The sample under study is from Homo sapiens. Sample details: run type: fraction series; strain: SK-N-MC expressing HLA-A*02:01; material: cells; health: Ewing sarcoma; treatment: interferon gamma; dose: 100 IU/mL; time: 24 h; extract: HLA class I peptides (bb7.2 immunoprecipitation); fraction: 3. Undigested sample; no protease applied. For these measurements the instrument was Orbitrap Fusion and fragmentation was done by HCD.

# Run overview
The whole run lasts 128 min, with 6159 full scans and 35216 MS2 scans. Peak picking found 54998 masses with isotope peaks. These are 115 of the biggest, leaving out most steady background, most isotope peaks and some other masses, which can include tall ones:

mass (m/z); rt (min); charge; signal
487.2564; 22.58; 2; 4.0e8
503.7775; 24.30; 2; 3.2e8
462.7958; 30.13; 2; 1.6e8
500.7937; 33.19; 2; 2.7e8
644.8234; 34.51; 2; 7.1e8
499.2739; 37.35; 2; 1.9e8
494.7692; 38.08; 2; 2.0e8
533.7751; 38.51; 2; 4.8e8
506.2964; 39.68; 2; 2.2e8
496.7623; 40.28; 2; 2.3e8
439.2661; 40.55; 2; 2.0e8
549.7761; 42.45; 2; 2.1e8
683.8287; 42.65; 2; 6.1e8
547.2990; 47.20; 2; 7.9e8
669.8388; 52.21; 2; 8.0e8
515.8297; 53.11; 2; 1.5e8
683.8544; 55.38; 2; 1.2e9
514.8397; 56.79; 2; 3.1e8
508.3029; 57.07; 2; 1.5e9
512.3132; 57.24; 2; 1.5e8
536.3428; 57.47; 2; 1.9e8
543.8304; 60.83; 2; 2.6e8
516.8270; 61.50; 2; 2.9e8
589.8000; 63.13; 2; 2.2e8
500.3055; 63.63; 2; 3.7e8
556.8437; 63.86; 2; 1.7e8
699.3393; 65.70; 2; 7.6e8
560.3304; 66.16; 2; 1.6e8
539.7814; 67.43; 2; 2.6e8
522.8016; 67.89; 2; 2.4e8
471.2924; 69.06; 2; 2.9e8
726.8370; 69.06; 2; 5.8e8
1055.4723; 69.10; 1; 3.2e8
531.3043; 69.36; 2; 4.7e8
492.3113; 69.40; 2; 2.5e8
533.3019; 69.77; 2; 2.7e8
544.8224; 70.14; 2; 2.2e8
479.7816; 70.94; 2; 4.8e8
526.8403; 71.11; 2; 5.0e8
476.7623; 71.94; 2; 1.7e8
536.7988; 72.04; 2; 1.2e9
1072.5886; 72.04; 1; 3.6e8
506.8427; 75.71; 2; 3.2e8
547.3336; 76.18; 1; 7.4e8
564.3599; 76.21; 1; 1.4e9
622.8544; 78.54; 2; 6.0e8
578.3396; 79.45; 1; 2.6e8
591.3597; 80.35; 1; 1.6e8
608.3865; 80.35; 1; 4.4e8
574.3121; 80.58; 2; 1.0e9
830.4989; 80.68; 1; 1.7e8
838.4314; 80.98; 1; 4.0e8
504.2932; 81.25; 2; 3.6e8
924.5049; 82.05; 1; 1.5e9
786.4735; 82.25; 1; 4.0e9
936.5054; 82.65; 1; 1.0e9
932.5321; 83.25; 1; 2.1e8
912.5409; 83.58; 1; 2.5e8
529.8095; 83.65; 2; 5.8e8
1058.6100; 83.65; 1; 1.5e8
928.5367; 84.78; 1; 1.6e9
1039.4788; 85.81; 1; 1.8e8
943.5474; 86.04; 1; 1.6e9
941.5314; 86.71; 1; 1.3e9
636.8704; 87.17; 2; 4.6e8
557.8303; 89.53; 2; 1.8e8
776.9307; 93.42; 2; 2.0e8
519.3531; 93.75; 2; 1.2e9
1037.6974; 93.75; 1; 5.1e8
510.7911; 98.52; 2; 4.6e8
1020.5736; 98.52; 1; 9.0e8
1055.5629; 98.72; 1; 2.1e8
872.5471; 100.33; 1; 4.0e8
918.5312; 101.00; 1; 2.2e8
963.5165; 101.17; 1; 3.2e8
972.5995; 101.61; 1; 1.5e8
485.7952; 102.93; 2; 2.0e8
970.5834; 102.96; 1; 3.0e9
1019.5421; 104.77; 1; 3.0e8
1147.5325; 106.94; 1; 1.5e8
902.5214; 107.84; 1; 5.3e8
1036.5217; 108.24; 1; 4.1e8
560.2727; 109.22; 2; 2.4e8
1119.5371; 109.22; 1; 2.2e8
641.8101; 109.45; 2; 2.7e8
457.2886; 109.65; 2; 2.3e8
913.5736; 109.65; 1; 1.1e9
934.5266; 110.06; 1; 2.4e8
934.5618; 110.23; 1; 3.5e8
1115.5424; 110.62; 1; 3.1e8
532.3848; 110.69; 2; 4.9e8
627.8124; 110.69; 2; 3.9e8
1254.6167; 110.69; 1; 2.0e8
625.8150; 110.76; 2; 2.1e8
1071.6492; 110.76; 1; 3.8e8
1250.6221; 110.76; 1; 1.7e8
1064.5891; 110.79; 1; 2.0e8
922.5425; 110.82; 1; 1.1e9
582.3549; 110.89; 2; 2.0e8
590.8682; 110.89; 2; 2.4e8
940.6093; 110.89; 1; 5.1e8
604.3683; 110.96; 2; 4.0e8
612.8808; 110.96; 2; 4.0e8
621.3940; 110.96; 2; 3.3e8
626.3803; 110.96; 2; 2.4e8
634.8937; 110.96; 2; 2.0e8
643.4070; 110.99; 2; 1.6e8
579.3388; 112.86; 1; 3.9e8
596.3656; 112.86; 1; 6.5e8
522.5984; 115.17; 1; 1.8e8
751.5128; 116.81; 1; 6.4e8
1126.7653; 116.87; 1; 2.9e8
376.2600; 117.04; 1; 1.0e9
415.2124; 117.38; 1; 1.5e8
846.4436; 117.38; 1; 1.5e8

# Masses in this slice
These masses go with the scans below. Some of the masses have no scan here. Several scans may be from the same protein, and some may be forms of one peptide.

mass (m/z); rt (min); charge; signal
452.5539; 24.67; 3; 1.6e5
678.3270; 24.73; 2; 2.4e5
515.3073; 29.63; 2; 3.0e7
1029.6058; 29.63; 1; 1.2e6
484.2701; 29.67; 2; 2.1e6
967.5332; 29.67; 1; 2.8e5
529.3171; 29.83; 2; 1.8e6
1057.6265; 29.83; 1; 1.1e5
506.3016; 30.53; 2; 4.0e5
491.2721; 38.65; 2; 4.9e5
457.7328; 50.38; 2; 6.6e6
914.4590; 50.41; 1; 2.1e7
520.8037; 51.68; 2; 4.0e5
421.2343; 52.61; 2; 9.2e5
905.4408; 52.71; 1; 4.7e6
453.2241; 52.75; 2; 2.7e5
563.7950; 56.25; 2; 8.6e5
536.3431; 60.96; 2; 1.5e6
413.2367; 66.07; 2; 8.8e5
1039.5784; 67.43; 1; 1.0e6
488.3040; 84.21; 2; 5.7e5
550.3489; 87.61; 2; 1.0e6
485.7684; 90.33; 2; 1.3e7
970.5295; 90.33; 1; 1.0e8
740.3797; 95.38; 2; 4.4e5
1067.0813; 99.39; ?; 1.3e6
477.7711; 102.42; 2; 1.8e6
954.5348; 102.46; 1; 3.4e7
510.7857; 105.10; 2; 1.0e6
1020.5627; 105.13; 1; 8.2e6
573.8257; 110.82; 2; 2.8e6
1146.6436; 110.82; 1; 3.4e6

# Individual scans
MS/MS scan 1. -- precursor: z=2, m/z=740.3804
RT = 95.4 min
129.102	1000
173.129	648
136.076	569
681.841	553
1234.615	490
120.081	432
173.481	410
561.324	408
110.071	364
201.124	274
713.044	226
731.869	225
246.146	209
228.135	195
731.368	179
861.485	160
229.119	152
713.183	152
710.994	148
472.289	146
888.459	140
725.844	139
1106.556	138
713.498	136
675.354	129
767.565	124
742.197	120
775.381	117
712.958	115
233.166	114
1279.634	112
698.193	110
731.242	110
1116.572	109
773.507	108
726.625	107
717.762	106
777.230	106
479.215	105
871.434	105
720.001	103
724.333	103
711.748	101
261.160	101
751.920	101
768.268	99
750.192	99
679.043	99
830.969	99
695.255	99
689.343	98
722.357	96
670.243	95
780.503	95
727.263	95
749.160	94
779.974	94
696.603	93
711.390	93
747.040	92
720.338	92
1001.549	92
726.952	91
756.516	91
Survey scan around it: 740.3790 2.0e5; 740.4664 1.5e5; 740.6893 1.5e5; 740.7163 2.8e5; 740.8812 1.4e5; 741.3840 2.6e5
Proposed peptide: SLYDLITHYQQV
ID confidence: 0.99
Runners-up: nothing close
From: 1-phosphatidylinositol 4,5-bisphosphate phosphodiesterase gamma-1 (PLCG1, P19174)
Fragment matches: 110.071 = imm(H), 136.076 = imm(Y), 173.129 = a_2, 201.124 = b_2, 228.135 = y_2-H2O, 229.119 = y_2-NH3, 246.146 = y_2, 479.215 = b_4, 681.841 = b_11++, 731.368 = precursor-H2O++, 731.869 = precursor-NH3++, 775.381 = y_6, 871.434 = y_7-NH3, 888.459 = y_7, 1001.549 = y_8, 1106.556 = b_9, 1116.572 = y_9, 1234.615 = b_10, 1279.634 = y_10

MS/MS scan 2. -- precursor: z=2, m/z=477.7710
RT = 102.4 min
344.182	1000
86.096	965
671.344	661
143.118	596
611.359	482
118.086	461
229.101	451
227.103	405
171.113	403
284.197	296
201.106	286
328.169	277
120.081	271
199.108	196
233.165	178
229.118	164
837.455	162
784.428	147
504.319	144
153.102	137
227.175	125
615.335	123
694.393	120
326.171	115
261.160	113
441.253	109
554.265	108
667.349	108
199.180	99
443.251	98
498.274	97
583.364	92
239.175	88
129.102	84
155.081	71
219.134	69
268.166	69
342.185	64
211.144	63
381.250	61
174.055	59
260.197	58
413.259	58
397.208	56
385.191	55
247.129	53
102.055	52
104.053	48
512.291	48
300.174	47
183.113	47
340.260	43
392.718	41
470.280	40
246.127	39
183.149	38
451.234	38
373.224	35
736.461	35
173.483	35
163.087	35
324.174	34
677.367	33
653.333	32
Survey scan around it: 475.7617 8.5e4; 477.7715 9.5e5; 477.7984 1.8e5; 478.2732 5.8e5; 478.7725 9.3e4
Proposed peptide: GILPMVPEV
ID confidence: 0.99
Runners-up: nothing close
From: Double-stranded RNA-binding protein Staufen homolog 1 (STAU1, O95793)
Fragment matches: 86.096 = imm(L/I), 102.055 = imm(E), 104.053 = imm(M), 118.086 = y_1, 143.118 = a_2, 153.102 = b_2-H2O, 171.113 = b_2, 183.149 = int. LP-CO, 199.108 = int. PE-CO, 199.180 = int. IL-CO, 201.106 = int. PM-CO, 211.144 = int. LP, 227.103 = int. PE, 227.175 = int. IL, 229.101 = int. PM, 229.118 = y_2-H2O, 247.129 = y_2, 284.197 = b_3, 326.171 = y_3-H2O, 328.169 = int. PMV, 342.185 = int. LPM, 344.182 = y_3, 381.250 = b_4, 441.253 = int. LPMV, 443.251 = y_4, 512.291 = b_5, 554.265 = int. PMVPE, 583.364 = a_6, 611.359 = b_6, 653.333 = y_6-H2O, 671.344 = y_6, 784.428 = y_7, 837.455 = b_8

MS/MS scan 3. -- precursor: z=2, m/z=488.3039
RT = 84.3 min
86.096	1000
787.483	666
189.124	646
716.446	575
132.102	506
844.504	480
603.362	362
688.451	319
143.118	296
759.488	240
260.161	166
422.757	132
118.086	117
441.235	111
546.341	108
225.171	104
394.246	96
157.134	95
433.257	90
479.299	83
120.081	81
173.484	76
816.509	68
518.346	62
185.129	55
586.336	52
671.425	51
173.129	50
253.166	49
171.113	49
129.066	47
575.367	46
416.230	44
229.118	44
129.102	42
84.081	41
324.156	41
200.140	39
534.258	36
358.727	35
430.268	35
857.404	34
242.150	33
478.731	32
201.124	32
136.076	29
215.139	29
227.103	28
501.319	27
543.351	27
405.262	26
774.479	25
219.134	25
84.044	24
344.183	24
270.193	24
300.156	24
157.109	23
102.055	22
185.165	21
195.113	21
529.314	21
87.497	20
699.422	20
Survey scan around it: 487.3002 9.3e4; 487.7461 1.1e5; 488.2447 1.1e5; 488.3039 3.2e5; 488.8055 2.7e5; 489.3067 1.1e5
Proposed peptide: RLYIGLAGL
ID confidence: 0.99
Runners-up: nothing close
From: Proteasome subunit beta type-3 (PSMB3, P49720)
Fragment matches: 86.096 = imm(L/I), 129.066 = int. AG, 132.102 = y_1, 136.076 = imm(Y), 157.134 = int. LA-CO, 171.113 = y_2-H2O, 185.129 = int. LA, 189.124 = y_2, 242.150 = y_3-H2O, 253.166 = b_2-NH3, 260.161 = y_3, 270.193 = b_2, 358.727 = b_6++, 394.246 = b_7++, 405.262 = a_3, 416.230 = b_3-NH3, 422.757 = b_8++, 430.268 = y_5, 433.257 = b_3, 479.299 = precursor-H2O++, 518.346 = a_4, 529.314 = b_4-NH3, 543.351 = y_6, 546.341 = b_4, 575.367 = a_5, 586.336 = b_5-NH3, 603.362 = b_5, 688.451 = a_6, 699.422 = b_6-NH3, 716.446 = b_6, 759.488 = a_7, 787.483 = b_7, 816.509 = a_8, 844.504 = b_8

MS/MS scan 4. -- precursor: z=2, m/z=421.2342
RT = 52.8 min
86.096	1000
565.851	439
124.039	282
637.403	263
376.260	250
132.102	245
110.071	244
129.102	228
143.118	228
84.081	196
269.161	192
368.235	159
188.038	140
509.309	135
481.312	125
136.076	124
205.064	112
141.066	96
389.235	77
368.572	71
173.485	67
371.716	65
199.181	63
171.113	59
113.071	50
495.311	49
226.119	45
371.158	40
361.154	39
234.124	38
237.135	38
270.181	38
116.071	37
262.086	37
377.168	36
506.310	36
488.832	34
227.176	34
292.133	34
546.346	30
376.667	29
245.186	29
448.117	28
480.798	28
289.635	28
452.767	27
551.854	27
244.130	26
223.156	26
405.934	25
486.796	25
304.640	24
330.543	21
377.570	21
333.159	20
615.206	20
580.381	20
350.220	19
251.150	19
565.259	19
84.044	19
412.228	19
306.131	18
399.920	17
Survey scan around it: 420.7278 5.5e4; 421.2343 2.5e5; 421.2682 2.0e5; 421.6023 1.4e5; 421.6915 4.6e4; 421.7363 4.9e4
Proposed peptide: GM(ox)GVIVHI
ID confidence: 0.99
Runners-up: nothing close
From: Proteasome subunit beta type-3 (PSMB3, P49720)
Fragment matches: 86.096 = imm(L/I), 110.071 = imm(H), 132.102 = y_1, 141.066 = b_2-CH4SO, 205.064 = b_2, 237.135 = int. VH, 251.150 = y_2-H2O, 262.086 = b_3, 269.161 = y_2, 270.181 = int. GVI, 333.159 = a_4, 350.220 = y_3-H2O, 361.154 = b_4, 389.235 = precursor-CH4SO++, 412.228 = precursor-H2O++, 481.312 = y_4, 509.309 = b_6-CH4SO, 580.381 = y_5, 637.403 = y_6

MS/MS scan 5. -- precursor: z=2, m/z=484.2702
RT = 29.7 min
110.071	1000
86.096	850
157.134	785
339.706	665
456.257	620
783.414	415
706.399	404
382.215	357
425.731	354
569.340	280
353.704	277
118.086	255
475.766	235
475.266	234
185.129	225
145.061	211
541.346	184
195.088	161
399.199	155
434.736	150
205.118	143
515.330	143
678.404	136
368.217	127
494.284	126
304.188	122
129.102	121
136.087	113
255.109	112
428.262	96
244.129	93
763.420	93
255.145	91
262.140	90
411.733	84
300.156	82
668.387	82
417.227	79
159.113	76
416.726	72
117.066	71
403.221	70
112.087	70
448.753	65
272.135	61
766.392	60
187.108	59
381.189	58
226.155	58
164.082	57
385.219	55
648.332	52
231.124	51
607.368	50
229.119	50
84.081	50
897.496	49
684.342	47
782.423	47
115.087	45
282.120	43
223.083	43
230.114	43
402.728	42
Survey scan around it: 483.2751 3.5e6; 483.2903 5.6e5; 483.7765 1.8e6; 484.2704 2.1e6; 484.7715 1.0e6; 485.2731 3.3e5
Proposed peptide: ALDRIHGSV
ID confidence: 0.99
Runners-up: nothing close
From: Probable helicase with zinc finger domain (HELZ, P42694)
Fragment matches: 86.096 = imm(L/I), 110.071 = imm(H), 112.087 = imm(R-NH3), 117.066 = int. GS-CO, 118.086 = y_1, 145.061 = int. GS, 157.134 = a_2, 185.129 = b_2, 187.108 = y_2-H2O, 195.088 = int. HG, 205.118 = y_2, 229.119 = int. LD, 244.129 = y_3-H2O, 262.140 = y_3, 272.135 = int. DR, 282.120 = int. HGS, 300.156 = b_3, 353.704 = b_6++, 381.189 = y_4-H2O, 382.215 = b_7++, 385.219 = int. LDR, 399.199 = y_4, 416.726 = b_8-H2O++, 425.731 = b_8++, 428.262 = a_4, 448.753 = y_8++, 456.257 = b_4, 475.266 = precursor-H2O++, 475.766 = precursor-H2O++ iso1, 541.346 = a_5, 569.340 = b_5, 668.387 = y_6, 678.404 = a_6, 706.399 = b_6, 763.420 = b_7, 766.392 = y_7-NH3, 783.414 = y_7

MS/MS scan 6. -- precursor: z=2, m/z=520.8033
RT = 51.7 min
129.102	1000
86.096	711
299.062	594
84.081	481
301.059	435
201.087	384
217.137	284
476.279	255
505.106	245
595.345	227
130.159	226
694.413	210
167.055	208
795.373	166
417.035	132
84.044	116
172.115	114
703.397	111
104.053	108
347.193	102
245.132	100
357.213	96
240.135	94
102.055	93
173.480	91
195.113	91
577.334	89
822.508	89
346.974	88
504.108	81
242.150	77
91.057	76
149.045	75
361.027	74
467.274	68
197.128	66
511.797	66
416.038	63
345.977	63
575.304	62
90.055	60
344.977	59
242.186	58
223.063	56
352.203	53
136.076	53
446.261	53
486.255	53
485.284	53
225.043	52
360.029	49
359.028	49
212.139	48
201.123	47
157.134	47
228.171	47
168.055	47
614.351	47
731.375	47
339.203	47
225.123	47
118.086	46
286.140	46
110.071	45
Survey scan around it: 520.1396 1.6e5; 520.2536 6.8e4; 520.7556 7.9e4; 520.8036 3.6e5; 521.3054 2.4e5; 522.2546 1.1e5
Proposed peptide: (pyro)-QLIKEVKEA
ID confidence: 0.99
Runners-up: nothing close
From: SCAN domain-containing protein 3 (SCAND3, Q6R2W3)
Fragment matches: 84.044 = a_1, 84.081 = imm(K-NH3), 86.096 = imm(L/I), 90.055 = y_1, 102.055 = imm(E), 197.128 = a_2, 201.087 = y_2-H2O, 225.123 = b_2, 339.203 = int. KEV-H2O, 347.193 = y_3, 352.203 = y_6++, 357.213 = int. KEV, 446.261 = y_4, 467.274 = b_8-H2O++, 476.279 = b_8++, 486.255 = int. EVKE, 511.797 = precursor-H2O++, 575.304 = y_5, 577.334 = b_5-H2O, 595.345 = b_5, 694.413 = b_6, 703.397 = y_6, 822.508 = b_7

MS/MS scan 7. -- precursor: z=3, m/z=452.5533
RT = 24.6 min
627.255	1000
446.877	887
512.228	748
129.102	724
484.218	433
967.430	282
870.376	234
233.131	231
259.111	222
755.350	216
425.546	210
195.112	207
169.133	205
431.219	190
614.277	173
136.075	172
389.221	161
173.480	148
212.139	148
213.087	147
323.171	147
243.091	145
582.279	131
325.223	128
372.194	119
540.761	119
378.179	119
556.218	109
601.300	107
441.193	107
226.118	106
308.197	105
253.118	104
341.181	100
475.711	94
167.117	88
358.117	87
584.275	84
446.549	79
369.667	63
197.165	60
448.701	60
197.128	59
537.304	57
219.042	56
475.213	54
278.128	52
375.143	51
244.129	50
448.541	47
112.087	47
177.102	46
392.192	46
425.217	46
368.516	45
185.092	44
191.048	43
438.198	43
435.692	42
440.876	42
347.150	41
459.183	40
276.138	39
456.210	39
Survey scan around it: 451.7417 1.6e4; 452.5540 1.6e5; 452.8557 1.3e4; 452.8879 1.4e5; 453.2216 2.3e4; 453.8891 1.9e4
Proposed peptide: KM(ox)LPDKDCRYA
ID confidence: 0.99
Runners-up: nothing close
From: Cofilin-1 (CFL1, P23528)
Fragment matches: 112.087 = imm(R-NH3), 136.075 = imm(Y), 185.092 = int. PD-CO, 191.048 = int. DC-CO, 195.112 = b_3++, 212.139 = b_2-CH4SO, 213.087 = int. PD, 219.042 = int. DC, 244.129 = int. DK, 253.118 = y_2, 259.111 = b_2-NH3, 276.138 = b_2, 325.223 = b_3-CH4SO, 341.181 = int. PDK, 369.667 = y_6-NH3++, 372.194 = b_3-NH3, 375.143 = int. DCR, 378.179 = y_6++, 389.221 = b_3, 392.192 = y_3-NH3, 431.219 = precursor-CH4SO+++, 435.692 = y_7++, 446.549 = precursor-H2O+++, 446.877 = precursor-NH3+++, 456.210 = int. PDKD, 475.213 = y_8-H2O++, 484.218 = y_8++, 512.228 = y_4, 537.304 = b_5-CH4SO, 540.761 = y_9++, 582.279 = y_10-CH4SO++, 584.275 = b_5-NH3, 601.300 = b_5, 614.277 = y_10++, 627.255 = y_5, 755.350 = y_6, 870.376 = y_7, 967.430 = y_8

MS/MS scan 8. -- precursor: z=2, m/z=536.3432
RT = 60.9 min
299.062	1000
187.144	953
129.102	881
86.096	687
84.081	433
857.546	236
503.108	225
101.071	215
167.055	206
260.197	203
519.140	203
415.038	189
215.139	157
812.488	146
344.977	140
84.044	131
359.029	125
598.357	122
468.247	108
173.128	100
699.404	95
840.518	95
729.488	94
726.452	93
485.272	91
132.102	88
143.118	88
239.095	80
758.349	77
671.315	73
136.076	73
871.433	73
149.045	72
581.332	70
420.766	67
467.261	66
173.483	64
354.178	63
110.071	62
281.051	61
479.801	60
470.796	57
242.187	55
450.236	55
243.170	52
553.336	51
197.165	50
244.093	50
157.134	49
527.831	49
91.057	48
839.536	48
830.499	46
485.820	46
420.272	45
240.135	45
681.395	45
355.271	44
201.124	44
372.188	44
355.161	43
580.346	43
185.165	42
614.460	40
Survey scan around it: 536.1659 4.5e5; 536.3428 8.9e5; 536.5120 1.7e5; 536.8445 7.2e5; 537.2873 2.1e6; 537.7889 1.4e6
Proposed peptide: TLQDKLLKL
ID confidence: 0.99
Runners-up: nothing close
From: SCAN domain-containing protein 3 (SCAND3, Q6R2W3)
Fragment matches: 84.044 = imm(Q-NH3), 84.081 = imm(K-NH3), 86.096 = imm(L/I), 101.071 = imm(Q), 132.102 = y_1, 187.144 = a_2, 215.139 = b_2, 242.187 = y_2-H2O, 243.170 = y_2-NH3, 260.197 = y_2, 355.271 = y_3-H2O, 372.188 = int. QDK, 420.272 = y_7-H2O++, 420.766 = y_7-NH3++, 470.796 = b_8++, 485.272 = int. LQDK, 485.820 = y_8++, 527.831 = precursor-NH3++, 614.460 = y_5, 681.395 = b_6-H2O, 699.404 = b_6, 729.488 = y_6, 812.488 = b_7, 839.536 = y_7-H2O, 840.518 = y_7-NH3, 857.546 = y_7

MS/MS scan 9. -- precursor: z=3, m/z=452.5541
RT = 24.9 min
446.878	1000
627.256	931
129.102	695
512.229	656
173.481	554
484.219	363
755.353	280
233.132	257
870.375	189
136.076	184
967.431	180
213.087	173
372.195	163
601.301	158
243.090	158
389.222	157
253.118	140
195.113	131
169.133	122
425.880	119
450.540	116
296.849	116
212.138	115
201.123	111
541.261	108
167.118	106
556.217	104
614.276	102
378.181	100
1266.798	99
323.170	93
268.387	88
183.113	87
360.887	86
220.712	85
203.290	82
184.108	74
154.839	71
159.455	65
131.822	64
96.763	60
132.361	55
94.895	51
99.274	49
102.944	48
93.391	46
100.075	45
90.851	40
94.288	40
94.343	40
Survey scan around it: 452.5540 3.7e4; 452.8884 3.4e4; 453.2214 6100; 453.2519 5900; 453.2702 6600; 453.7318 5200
Same precursor as scan 7 and at about the same time. The peaks in common include scan 7's y_4, y_5, y_6, y_6++, y_7, y_8, y_8++ and y_10++.
Proposed peptide: KM(ox)LPDKDCRYA
ID confidence: 0.99
Runners-up: nothing close
From: Cofilin-1 (CFL1, P23528)
Fragment matches: 136.076 = imm(Y), 195.113 = b_3++, 212.138 = b_2-CH4SO, 213.087 = int. PD, 253.118 = y_2, 372.195 = b_3-NH3, 378.181 = y_6++, 389.222 = b_3, 446.878 = precursor-NH3+++, 484.219 = y_8++, 512.229 = y_4, 601.301 = b_5, 614.276 = y_10++, 627.256 = y_5, 755.353 = y_6, 870.375 = y_7, 967.431 = y_8

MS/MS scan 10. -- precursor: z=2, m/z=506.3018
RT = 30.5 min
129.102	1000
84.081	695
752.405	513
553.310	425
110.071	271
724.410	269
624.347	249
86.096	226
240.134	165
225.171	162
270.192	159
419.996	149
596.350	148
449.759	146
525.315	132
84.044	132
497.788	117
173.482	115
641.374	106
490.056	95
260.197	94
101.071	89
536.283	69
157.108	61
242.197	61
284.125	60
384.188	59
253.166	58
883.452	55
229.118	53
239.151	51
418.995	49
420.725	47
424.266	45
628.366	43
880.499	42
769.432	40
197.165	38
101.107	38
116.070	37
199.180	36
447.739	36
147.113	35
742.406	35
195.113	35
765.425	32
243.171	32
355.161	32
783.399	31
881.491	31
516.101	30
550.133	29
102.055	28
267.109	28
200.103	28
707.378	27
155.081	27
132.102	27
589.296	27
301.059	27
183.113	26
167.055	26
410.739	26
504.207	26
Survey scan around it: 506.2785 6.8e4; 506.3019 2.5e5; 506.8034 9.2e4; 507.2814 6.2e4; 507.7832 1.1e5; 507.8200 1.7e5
Proposed peptide: RLPGEAQKI
ID confidence: 0.99
Runners-up: nothing close
From: Brefeldin A-inhibited guanine nucleotide-exchange protein 1 (ARFGEF1, Q9Y6D6) (or a close relative)
Fragment matches: 84.044 = imm(E-H2O), 84.081 = imm(K-NH3), 86.096 = imm(L/I), 101.071 = imm(Q), 101.107 = imm(K), 102.055 = imm(E), 132.102 = y_1, 242.197 = a_2, 243.171 = y_2-NH3, 253.166 = b_2-NH3, 260.197 = y_2, 270.192 = b_2, 284.125 = int. PGE, 355.161 = int. PGEA, 424.266 = b_4, 497.788 = precursor-NH3++, 525.315 = a_5, 536.283 = b_5-NH3, 553.310 = b_5, 596.350 = a_6, 624.347 = b_6, 724.410 = a_7, 742.406 = y_7, 752.405 = b_7, 880.499 = b_8
Likely co-fragmented peptide: KTGEVLHEV, 2+, precursor 506.28. Ions: 384.188 = y_3, 628.366 = b_6, 765.425 = b_7, 883.452 = y_8

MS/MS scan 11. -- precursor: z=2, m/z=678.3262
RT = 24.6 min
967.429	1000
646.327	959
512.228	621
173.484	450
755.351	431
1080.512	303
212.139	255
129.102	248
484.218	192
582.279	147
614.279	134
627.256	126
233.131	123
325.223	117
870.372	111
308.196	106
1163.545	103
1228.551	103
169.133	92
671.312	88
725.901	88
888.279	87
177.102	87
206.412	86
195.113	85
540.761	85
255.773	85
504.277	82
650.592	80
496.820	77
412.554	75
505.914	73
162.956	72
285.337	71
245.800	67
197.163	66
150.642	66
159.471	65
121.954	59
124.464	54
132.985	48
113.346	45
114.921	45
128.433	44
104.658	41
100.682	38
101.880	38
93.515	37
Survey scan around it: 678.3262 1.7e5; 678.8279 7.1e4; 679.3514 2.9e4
The same neutral mass as scan 7, in a different charge state and at about the same time. Recurring here: scan 7's y_4, y_5, y_6, y_7, y_8, y_8++, y_9++ and y_10++.
Proposed peptide: KM(ox)LPDKDCRYA
ID confidence: 0.99
Runners-up: nothing close
From: Cofilin-1 (CFL1, P23528)
Fragment matches: 212.139 = b_2-CH4SO, 325.223 = b_3-CH4SO, 484.218 = y_8++, 512.228 = y_4, 540.761 = y_9++, 582.279 = y_10-CH4SO++, 614.279 = y_10++, 627.256 = y_5, 646.327 = precursor-CH4SO++, 755.351 = y_6, 870.372 = y_7, 967.429 = y_8, 1080.512 = y_9, 1163.545 = y_10-CH4SO

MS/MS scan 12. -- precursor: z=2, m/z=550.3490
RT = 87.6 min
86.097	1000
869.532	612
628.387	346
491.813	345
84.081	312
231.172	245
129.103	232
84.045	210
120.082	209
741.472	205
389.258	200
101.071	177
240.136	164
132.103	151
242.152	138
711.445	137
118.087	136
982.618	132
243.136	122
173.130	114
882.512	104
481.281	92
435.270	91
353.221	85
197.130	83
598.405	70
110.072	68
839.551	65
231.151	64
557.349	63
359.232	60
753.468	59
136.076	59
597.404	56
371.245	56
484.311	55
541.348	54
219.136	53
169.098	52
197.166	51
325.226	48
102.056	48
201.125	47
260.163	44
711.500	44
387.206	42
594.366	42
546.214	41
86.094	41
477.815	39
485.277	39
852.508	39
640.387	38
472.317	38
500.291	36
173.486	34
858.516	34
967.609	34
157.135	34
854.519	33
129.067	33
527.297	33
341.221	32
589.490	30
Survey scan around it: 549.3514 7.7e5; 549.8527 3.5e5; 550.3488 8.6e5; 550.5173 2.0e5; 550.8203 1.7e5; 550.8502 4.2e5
Proposed peptide: KIFPAALQLV
ID confidence: 0.99
Runners-up: nothing close
From: Trifunctional purine biosynthetic protein adenosine-3 (GART, P22102)
Fragment matches: 84.045 = imm(Q-NH3), 84.081 = imm(K-NH3), 86.097 = imm(L/I), 101.071 = imm(Q), 118.087 = y_1, 120.082 = imm(F), 169.098 = int. PA, 231.172 = y_2, 240.136 = int. PAA, 242.152 = int. LQ, 341.221 = y_3-H2O, 353.221 = int. PAAL, 359.232 = y_3, 371.245 = b_3-H2O, 387.206 = int. FPAA, 389.258 = b_3, 435.270 = b_8++, 472.317 = y_4, 481.281 = int. PAALQ, 491.813 = b_9++, 541.348 = precursor-H2O++, 557.349 = b_5, 594.366 = int. PAALQL, 628.387 = b_6, 711.445 = y_7, 741.472 = b_7, 852.508 = b_8-NH3, 858.516 = y_8, 869.532 = b_8, 982.618 = b_9

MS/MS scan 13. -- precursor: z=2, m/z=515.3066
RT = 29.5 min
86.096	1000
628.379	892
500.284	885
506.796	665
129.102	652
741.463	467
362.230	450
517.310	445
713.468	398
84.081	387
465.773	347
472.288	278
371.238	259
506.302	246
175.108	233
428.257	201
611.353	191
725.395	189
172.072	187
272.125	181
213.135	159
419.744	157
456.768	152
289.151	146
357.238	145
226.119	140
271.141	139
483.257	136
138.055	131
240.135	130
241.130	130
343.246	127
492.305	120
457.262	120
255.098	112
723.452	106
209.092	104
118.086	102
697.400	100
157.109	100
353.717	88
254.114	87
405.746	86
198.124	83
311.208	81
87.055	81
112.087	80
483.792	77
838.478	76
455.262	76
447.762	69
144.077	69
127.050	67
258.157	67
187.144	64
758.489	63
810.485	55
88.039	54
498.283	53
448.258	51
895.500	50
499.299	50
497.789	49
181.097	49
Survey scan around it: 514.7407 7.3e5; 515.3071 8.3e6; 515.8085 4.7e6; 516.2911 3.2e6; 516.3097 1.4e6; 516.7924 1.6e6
Proposed peptide: RTIEKINGV
ID confidence: 0.99
Runners-up: nothing close
From: Semaphorin-5B (SEMA5B, Q9P283)
Fragment matches: 84.081 = imm(K-NH3), 86.096 = imm(L/I), 87.055 = imm(N), 112.087 = imm(R-NH3), 118.086 = y_1, 144.077 = int. NG-CO, 172.072 = int. NG, 175.108 = y_2, 241.130 = b_2-NH3, 258.157 = b_2, 271.141 = y_3-H2O, 272.125 = y_3-NH3, 289.151 = y_3, 343.246 = a_3, 362.230 = b_6-H2O++, 371.238 = b_3, 419.744 = b_7-NH3++, 428.257 = b_7++, 447.762 = b_8-H2O++, 448.258 = b_8-NH3++, 456.768 = b_8++, 472.288 = a_4, 483.257 = b_4-NH3, 500.284 = b_4, 506.302 = precursor-H2O++, 506.796 = precursor-NH3++, 611.353 = b_5-NH3, 628.379 = b_5, 713.468 = a_6, 723.452 = b_6-H2O, 741.463 = b_6, 838.478 = b_7-NH3, 895.500 = b_8-NH3

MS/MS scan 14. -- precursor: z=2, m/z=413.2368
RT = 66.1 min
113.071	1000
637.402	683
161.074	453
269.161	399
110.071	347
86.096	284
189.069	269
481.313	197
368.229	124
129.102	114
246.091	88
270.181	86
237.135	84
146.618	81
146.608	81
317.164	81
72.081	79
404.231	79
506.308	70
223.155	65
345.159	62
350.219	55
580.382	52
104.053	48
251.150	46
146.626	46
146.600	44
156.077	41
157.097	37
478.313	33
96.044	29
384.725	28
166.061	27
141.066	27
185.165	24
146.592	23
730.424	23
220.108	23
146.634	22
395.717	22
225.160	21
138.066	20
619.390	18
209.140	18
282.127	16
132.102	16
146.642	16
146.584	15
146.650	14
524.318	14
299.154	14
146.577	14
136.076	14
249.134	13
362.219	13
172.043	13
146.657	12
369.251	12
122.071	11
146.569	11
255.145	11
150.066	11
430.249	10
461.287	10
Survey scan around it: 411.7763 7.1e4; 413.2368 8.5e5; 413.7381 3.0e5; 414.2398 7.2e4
Against scan 4, this peptide measures about 15.99 Da lighter. Shared peaks include scan 4's y_1, y_2, y_4, y_5 and y_6. Moved by the same mass: scan 4's b_2 to 189.069, b_3 to 246.091, b_4 to 345.159.
Proposed peptide: GMGVIVHI
ID confidence: 0.99
Runners-up: nothing close
From: Proteasome subunit beta type-3 (PSMB3, P49720)
Fragment matches: 72.081 = imm(V), 86.096 = imm(L/I), 104.053 = imm(M), 110.071 = imm(H), 129.102 = int. GV-CO, 132.102 = y_1, 157.097 = int. GV, 161.074 = a_2, 189.069 = b_2, 209.140 = int. VH-CO, 237.135 = int. VH, 246.091 = b_3, 251.150 = y_2-H2O, 269.161 = y_2, 270.181 = int. GVI, 317.164 = a_4, 345.159 = b_4, 350.219 = y_3-H2O, 368.229 = y_3, 369.251 = int. GVIV, 384.725 = y_7++, 404.231 = precursor-H2O++, 481.313 = y_4, 580.382 = y_5, 637.402 = y_6

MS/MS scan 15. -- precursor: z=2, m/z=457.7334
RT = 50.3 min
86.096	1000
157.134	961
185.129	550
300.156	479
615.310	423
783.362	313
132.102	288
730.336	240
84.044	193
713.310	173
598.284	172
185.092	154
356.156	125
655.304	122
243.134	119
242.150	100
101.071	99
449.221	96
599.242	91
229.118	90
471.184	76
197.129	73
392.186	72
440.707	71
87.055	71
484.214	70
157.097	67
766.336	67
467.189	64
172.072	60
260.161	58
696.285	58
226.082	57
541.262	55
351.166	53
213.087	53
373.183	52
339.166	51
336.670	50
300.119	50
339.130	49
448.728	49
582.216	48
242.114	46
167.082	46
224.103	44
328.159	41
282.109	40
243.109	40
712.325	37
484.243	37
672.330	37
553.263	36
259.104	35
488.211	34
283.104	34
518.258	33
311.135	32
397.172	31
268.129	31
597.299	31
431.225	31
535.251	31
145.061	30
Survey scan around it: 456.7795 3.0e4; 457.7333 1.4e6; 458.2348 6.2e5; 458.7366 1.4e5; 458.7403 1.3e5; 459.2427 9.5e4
Proposed peptide: ALDPSGNQL
ID confidence: 0.99
Runners-up: nothing close
From: Semaphorin-5B (SEMA5B, Q9P283)
Fragment matches: 84.044 = imm(Q-NH3), 86.096 = imm(L/I), 87.055 = imm(N), 101.071 = imm(Q), 132.102 = y_1, 145.061 = int. SG, 157.097 = int. PS-CO, 157.134 = a_2, 167.082 = int. PS-H2O, 172.072 = int. GN, 185.092 = int. PS, 185.129 = b_2, 213.087 = int. DP, 224.103 = int. PSG-H2O, 229.118 = int. LD, 242.114 = int. PSG, 242.150 = y_2-H2O, 243.109 = int. NQ, 243.134 = y_2-NH3, 259.104 = int. SGN, 260.161 = y_2, 282.109 = int. DPS-H2O, 300.119 = int. DPS, 300.156 = b_3, 356.156 = int. PSGN, 431.225 = y_4, 448.728 = precursor-H2O++, 449.221 = precursor-NH3++, 484.214 = int. PSGNQ, 484.243 = b_5, 518.258 = y_5, 541.262 = b_6, 597.299 = y_6-H2O, 598.284 = y_6-NH3, 615.310 = y_6, 655.304 = b_7, 712.325 = y_7-H2O, 713.310 = y_7-NH3, 730.336 = y_7, 766.336 = b_8-NH3, 783.362 = b_8

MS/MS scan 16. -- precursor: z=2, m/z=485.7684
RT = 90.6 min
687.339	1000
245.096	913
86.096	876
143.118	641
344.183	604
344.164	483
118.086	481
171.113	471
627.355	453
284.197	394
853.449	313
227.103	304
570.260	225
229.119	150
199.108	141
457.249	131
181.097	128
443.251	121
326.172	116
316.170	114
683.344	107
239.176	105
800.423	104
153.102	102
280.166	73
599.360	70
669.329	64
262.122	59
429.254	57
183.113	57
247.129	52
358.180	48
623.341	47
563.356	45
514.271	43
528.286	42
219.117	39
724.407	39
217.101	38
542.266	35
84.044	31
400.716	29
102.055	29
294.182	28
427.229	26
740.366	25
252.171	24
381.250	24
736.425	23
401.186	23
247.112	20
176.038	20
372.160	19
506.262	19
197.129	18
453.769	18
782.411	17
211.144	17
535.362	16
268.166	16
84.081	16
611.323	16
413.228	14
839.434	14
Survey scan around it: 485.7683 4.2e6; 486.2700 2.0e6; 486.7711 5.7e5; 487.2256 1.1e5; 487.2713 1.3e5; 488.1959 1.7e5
Against scan 2, this peptide measures about 15.99 Da heavier. The peaks in common include that scan's b_2, b_3, b_4, y_1, y_2, y_3 and y_4. Moved by the same mass: that scan's b_5 to 528.286, b_6 to 627.355, b_8 to 853.449, y_6 to 687.339, y_7 to 800.423.
Proposed peptide: GILPM(ox)VPEV
ID confidence: 0.99
Runners-up: nothing close
From: Double-stranded RNA-binding protein Staufen homolog 1 (STAU1, O95793)
Fragment matches: 84.044 = imm(E-H2O), 86.096 = imm(L/I), 102.055 = imm(E), 118.086 = y_1, 143.118 = a_2, 153.102 = b_2-H2O, 171.113 = b_2, 197.129 = int. VP, 199.108 = int. PE-CO, 211.144 = int. LP, 217.101 = int. PM(ox)-CO, 219.117 = int. M(ox)V-CO, 227.103 = int. PE, 229.119 = y_2-H2O, 245.096 = int. PM(ox), 247.112 = int. M(ox)V, 247.129 = y_2, 284.197 = b_3, 326.172 = y_3-H2O, 344.164 = int. PM(ox)V, 344.183 = y_3, 358.180 = int. LPM(ox), 381.250 = b_4, 443.251 = y_4, 453.769 = precursor-CH4SO++, 457.249 = int. LPM(ox)V, 528.286 = b_5, 563.356 = b_6-CH4SO, 570.260 = int. PM(ox)VPE, 599.360 = a_6, 623.341 = y_6-CH4SO, 627.355 = b_6, 669.329 = y_6-H2O, 687.339 = y_6, 724.407 = b_7, 736.425 = y_7-CH4SO, 782.411 = y_7-H2O, 800.423 = y_7, 853.449 = b_8

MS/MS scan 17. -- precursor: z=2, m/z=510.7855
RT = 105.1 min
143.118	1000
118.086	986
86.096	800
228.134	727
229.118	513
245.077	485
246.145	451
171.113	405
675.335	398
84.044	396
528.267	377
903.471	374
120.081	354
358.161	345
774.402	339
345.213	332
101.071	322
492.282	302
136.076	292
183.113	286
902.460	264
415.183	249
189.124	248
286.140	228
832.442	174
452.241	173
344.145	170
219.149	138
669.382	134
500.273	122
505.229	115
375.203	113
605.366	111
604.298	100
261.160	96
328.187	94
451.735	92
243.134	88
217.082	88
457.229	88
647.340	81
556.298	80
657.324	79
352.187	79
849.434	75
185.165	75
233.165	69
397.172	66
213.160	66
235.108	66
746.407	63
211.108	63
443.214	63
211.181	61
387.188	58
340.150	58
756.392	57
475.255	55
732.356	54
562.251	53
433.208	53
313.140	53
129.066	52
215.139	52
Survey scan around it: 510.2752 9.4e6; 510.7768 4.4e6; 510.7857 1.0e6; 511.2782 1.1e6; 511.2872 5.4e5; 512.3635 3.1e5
Proposed peptide: VLDDLLYAV
ID confidence: 0.99
Runners-up: nothing close
From: Kelch-like protein 20 (KLHL20, Q9Y2M5)
Fragment matches: 86.096 = imm(L/I), 118.086 = y_1, 136.076 = imm(Y), 185.165 = a_2, 189.124 = y_2, 213.160 = b_2, 328.187 = b_3, 344.145 = int. LDD, 352.187 = y_3, 443.214 = b_4, 457.229 = int. LDDL, 556.298 = b_5, 669.382 = b_6, 832.442 = b_7
Likely co-fragmented peptide: GLDELFVQV, 2+, precursor 510.27. Ions: 171.113 = b_2, 246.145 = y_2, 286.140 = b_3, 345.213 = y_3, 415.183 = b_4, 492.282 = y_4, 528.267 = b_5, 605.366 = y_5, 675.335 = b_6, 774.402 = b_7, 849.434 = y_7, 902.460 = b_8

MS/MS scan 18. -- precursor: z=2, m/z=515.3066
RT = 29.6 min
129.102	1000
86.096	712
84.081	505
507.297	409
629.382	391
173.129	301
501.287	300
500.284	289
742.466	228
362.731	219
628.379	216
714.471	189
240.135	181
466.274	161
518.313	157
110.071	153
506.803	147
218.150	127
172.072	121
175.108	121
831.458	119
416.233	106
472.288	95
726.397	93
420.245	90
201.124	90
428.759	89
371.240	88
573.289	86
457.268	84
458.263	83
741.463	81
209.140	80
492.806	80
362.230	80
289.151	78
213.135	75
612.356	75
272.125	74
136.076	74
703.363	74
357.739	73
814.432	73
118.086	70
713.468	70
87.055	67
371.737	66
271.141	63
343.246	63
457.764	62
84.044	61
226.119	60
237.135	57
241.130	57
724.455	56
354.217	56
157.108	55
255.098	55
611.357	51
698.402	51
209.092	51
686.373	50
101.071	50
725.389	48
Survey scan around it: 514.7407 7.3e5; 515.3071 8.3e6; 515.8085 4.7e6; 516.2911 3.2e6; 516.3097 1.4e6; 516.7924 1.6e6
Same precursor as scan 13 and at about the same time. Recurring here: scan 13's b_3, b_4, b_5, b_6, y_1, y_2 and y_3.
Proposed peptide: RTIEKINGV
ID confidence: 0.99
Runners-up: nothing close
From: Semaphorin-5B (SEMA5B, Q9P283)
Fragment matches: 84.044 = imm(E-H2O), 84.081 = imm(K-NH3), 86.096 = imm(L/I), 87.055 = imm(N), 118.086 = y_1, 175.108 = y_2, 241.130 = b_2-NH3, 271.141 = y_3-H2O, 272.125 = y_3-NH3, 289.151 = y_3, 343.246 = a_3, 354.217 = b_3-NH3, 362.230 = b_6-H2O++, 371.240 = b_3, 472.288 = a_4, 500.284 = b_4, 611.357 = b_5-NH3, 628.379 = b_5, 713.468 = a_6, 741.463 = b_6
Likely co-fragmented peptide: SLKEDIQKA, 2+, precursor 516.29. Ions: 201.124 = b_2, 218.150 = y_2, 458.263 = b_4, 573.289 = b_5, 686.373 = b_6, 703.363 = y_6, 814.432 = b_7, 831.458 = y_7

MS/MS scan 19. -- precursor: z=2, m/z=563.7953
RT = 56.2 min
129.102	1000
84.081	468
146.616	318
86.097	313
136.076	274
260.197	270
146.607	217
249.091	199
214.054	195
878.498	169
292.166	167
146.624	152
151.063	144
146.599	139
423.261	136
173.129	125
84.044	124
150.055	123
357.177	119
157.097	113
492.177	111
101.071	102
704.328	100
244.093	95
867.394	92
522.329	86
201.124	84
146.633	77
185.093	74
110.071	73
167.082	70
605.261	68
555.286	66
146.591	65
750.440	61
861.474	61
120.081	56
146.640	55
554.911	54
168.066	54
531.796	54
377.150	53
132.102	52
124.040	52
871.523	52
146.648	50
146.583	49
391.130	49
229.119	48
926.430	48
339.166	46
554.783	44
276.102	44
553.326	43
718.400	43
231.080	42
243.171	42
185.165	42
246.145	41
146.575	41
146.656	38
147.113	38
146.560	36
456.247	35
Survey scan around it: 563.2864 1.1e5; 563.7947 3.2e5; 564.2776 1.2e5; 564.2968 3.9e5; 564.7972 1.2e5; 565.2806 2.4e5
Proposed peptide: TM(ox)QDIVYKL
ID confidence: 0.99
Runners-up: nothing close
From: Polycomb group RING finger protein 3 (PCGF3, Q3KNV8)
Fragment matches: 84.044 = imm(Q-NH3), 84.081 = imm(K-NH3), 86.097 = imm(L/I), 101.071 = imm(Q), 132.102 = y_1, 136.076 = imm(Y), 185.093 = b_2-CH4SO, 231.080 = b_2-H2O, 243.171 = y_2-NH3, 249.091 = b_2, 260.197 = y_2, 357.177 = int. QDI, 377.150 = b_3, 391.130 = int. M(ox)QD, 423.261 = y_3, 456.247 = int. QDIV, 492.177 = b_4, 522.329 = y_4, 531.796 = precursor-CH4SO++, 555.286 = precursor-NH3++, 605.261 = b_5, 704.328 = b_6, 750.440 = y_6, 861.474 = y_7-NH3, 867.394 = b_7, 878.498 = y_7

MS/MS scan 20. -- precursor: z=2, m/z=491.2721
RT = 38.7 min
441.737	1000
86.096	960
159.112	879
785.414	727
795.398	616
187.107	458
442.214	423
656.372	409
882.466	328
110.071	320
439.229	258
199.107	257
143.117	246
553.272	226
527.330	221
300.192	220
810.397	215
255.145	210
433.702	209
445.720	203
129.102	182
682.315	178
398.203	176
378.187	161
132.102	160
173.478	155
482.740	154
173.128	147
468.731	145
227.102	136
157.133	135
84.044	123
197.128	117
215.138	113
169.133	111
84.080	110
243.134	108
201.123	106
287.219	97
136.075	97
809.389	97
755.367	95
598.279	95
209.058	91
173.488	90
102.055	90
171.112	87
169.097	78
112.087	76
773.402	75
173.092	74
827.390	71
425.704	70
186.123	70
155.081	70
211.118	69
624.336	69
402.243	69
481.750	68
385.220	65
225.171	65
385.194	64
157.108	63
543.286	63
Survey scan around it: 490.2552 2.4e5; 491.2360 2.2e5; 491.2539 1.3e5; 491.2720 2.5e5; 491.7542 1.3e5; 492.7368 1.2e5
Proposed peptide: VPEEARPAL
ID confidence: 0.95
Runners-up: nothing close
From: DDB1- and CUL4-associated factor 15 (DCAF15, Q66K64)
Fragment matches: 84.044 = imm(E-H2O), 86.096 = imm(L/I), 102.055 = imm(E), 112.087 = imm(R-NH3), 132.102 = y_1, 169.133 = a_2, 197.128 = b_2, 300.192 = y_3, 441.737 = y_8++, 527.330 = y_5, 656.372 = y_6, 785.414 = y_7, 882.466 = y_8
Likely co-fragmented peptide: SVLENPSHV, 2+, precursor 491.25. Ions: 187.107 = b_2, 255.145 = y_2, 439.229 = y_4, 553.272 = y_5, 682.315 = y_6, 795.398 = y_7

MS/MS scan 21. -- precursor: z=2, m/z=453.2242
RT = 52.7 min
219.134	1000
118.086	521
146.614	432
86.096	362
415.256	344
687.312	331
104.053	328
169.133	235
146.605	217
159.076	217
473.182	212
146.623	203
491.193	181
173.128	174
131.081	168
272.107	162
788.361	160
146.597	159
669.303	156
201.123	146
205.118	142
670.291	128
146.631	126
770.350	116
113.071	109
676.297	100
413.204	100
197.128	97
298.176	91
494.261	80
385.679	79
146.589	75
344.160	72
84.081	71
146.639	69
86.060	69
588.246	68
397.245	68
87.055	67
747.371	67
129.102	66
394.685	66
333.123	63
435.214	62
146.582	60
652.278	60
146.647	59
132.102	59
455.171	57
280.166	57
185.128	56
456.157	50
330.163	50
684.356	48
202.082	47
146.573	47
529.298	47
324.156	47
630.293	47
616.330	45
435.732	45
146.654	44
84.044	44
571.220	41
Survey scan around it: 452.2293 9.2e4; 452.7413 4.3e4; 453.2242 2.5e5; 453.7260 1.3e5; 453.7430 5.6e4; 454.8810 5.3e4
Proposed peptide: GTMSNPVTV
ID confidence: 0.99
Runners-up: nothing close
From: Vascular endothelial zinc finger 1 (VEZF1, Q14119)
Fragment matches: 87.055 = imm(N), 104.053 = imm(M), 118.086 = y_1, 131.081 = a_2, 159.076 = b_2, 169.133 = int. PV-CO, 197.128 = int. PV, 201.123 = y_2-H2O, 202.082 = int. SN, 219.134 = y_2, 272.107 = b_3-H2O, 280.166 = int. PVT-H2O, 298.176 = int. PVT, 333.123 = int. MSN, 397.245 = y_4-H2O, 415.256 = y_4, 473.182 = b_5-H2O, 491.193 = b_5, 529.298 = y_5, 571.220 = b_6-NH3, 588.246 = b_6, 616.330 = y_6, 669.303 = b_7-H2O, 670.291 = b_7-NH3, 687.312 = b_7, 747.371 = y_7, 770.350 = b_8-H2O, 788.361 = b_8

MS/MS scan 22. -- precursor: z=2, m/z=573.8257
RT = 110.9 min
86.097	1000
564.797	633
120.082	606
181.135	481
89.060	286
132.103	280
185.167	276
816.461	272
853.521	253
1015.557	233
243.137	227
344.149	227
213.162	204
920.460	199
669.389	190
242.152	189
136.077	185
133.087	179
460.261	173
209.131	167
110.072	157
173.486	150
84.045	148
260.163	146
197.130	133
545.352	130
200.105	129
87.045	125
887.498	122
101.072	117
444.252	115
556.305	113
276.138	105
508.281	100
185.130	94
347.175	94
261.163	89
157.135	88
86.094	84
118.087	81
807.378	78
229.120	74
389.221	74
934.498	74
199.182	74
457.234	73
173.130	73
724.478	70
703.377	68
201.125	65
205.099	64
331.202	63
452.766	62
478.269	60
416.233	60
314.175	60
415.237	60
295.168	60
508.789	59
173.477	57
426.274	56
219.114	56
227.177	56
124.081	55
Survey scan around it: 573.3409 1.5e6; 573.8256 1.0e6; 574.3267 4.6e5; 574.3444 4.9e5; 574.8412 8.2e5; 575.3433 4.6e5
Proposed peptide: VLLDDIFAQL
ID confidence: 0.99
Runners-up: nothing close
From: Brefeldin A-inhibited guanine nucleotide-exchange protein 1 (ARFGEF1, Q9Y6D6)
Fragment matches: 84.045 = imm(Q-NH3), 86.097 = imm(L/I), 101.072 = imm(Q), 120.082 = imm(F), 132.103 = y_1, 185.167 = a_2, 213.162 = b_2, 242.152 = y_2-H2O, 243.137 = y_2-NH3, 260.163 = y_2, 314.175 = y_3-NH3, 331.202 = y_3, 344.149 = int. LDD, 347.175 = int. FAQ, 457.234 = int. LLDD, 460.261 = y_4-H2O, 478.269 = y_4, 556.305 = b_5, 669.389 = b_6, 816.461 = b_7, 887.498 = b_8, 934.498 = y_8, 1015.557 = b_9

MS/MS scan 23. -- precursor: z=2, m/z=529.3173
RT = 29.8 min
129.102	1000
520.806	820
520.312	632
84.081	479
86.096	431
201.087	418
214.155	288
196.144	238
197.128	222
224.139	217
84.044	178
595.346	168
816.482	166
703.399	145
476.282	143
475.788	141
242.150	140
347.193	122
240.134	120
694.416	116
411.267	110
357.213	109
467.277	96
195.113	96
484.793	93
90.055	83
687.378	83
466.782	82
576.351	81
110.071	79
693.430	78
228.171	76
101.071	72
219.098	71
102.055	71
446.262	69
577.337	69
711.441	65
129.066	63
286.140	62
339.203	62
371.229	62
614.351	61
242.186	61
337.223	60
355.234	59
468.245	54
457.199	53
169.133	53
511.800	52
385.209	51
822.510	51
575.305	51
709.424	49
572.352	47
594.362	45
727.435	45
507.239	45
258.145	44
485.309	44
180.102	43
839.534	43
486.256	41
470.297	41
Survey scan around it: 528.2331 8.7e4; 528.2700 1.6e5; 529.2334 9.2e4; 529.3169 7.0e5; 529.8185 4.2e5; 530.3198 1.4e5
Relative to scan 6, this peptide measures about 17.03 Da heavier. The peaks in common include scan 6's y_1, y_3, y_4, y_5 and y_6. Shifted by that mass, divided by the ion's charge: that scan's b_2 to 242.150, b_6 to 711.441, b_7 to 839.534, b_8++ to 484.793.
Proposed peptide: QLIKEVKEA
ID confidence: 0.99
Runners-up: nothing close
From: SCAN domain-containing protein 3 (SCAND3, Q6R2W3)
Fragment matches: 84.044 = imm(E-H2O), 84.081 = imm(K-NH3), 86.096 = imm(L/I), 90.055 = y_1, 101.071 = a_1, 102.055 = imm(E), 201.087 = y_2-H2O, 214.155 = a_2, 219.098 = y_2, 224.139 = b_2-H2O, 228.171 = int. VK, 240.134 = int. KE-H2O, 242.150 = b_2, 242.186 = int. IK, 258.145 = int. KE, 337.223 = b_3-H2O, 339.203 = int. KEV-H2O, 347.193 = y_3, 355.234 = b_3, 357.213 = int. KEV, 371.229 = int. IKE, 411.267 = b_7-H2O++, 446.262 = y_4, 470.297 = int. IKEV, 475.788 = b_8-H2O++, 476.282 = b_8-NH3++, 484.793 = b_8++, 485.309 = int. KEVK, 486.256 = int. EVKE, 520.312 = precursor-H2O++, 520.806 = precursor-NH3++, 575.305 = y_5, 594.362 = b_5-H2O, 595.346 = b_5-NH3, 693.430 = b_6-H2O, 694.416 = b_6-NH3, 703.399 = y_6, 711.441 = b_6, 816.482 = y_7, 822.510 = b_7-NH3, 839.534 = b_7

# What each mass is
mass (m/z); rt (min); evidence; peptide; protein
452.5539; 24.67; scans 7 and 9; KM(ox)LPDKDCRYA; CFL1
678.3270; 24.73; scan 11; KM(ox)LPDKDCRYA; CFL1
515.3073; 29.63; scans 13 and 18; RTIEKINGV; SEMA5B
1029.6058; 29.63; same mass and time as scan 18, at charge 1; RTIEKINGV; SEMA5B
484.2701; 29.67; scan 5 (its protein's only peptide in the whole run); ALDRIHGSV; HELZ (rests on one peptide)
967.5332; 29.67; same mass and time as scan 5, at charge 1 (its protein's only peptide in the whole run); ALDRIHGSV; HELZ (rests on one peptide)
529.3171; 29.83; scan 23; QLIKEVKEA; SCAND3
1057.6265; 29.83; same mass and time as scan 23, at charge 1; QLIKEVKEA; SCAND3
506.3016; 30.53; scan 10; RLPGEAQKI; ARFGEF1 (or a close relative)
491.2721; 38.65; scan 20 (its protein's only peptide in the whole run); VPEEARPAL; DCAF15 (rests on one peptide)
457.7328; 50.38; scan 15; ALDPSGNQL; SEMA5B
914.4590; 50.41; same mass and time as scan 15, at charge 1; ALDPSGNQL; SEMA5B
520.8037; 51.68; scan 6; (pyro)-QLIKEVKEA; SCAND3
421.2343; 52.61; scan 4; GM(ox)GVIVHI; PSMB3
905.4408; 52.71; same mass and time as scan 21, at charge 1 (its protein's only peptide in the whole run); GTMSNPVTV; VEZF1 (rests on one peptide)
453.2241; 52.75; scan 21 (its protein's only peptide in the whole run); GTMSNPVTV; VEZF1 (rests on one peptide)
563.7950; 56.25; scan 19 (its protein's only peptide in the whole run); TM(ox)QDIVYKL; PCGF3 (rests on one peptide)
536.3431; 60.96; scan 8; TLQDKLLKL; SCAND3
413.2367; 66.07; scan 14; GMGVIVHI; PSMB3
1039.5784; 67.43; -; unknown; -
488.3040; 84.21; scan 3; RLYIGLAGL; PSMB3
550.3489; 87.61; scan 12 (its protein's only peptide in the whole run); KIFPAALQLV; GART (rests on one peptide)
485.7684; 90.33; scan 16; GILPM(ox)VPEV; STAU1
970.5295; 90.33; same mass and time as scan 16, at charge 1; GILPM(ox)VPEV; STAU1
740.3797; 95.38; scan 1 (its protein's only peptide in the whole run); SLYDLITHYQQV; PLCG1 (rests on one peptide)
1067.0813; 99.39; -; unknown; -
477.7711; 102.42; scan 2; GILPMVPEV; STAU1
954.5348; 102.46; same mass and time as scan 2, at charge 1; GILPMVPEV; STAU1
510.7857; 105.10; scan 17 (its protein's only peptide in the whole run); VLDDLLYAV; KLHL20 (rests on one peptide)
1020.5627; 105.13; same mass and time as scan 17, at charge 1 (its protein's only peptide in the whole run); VLDDLLYAV; KLHL20 (rests on one peptide)
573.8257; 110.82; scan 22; VLLDDIFAQL; ARFGEF1
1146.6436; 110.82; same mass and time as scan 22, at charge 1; VLLDDIFAQL; ARFGEF1

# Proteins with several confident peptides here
- Scans 3, 4 and 14: 2 peptides of Proteasome subunit beta type-3 (PSMB3, P49720). These scans cover residues 48-56 and 182-189 of its 205 residues.
- Scans 6, 8 and 23: 2 peptides of SCAN domain-containing protein 3 (SCAND3, Q6R2W3). These scans cover residues 251-259 and 1222-1230 of its 1325 residues.
- Scans 10 and 22: 2 peptides of Brefeldin A-inhibited guanine nucleotide-exchange protein 1 (ARFGEF1, Q9Y6D6). These scans cover residues 789-797 and 1476-1485 of its 1849 residues. 1 of the peptides could also come from a close relative.
- Scans 13, 15 and 18: 2 peptides of Semaphorin-5B (SEMA5B, Q9P283). These scans cover residues 130-138 and 218-226 of its 1151 residues.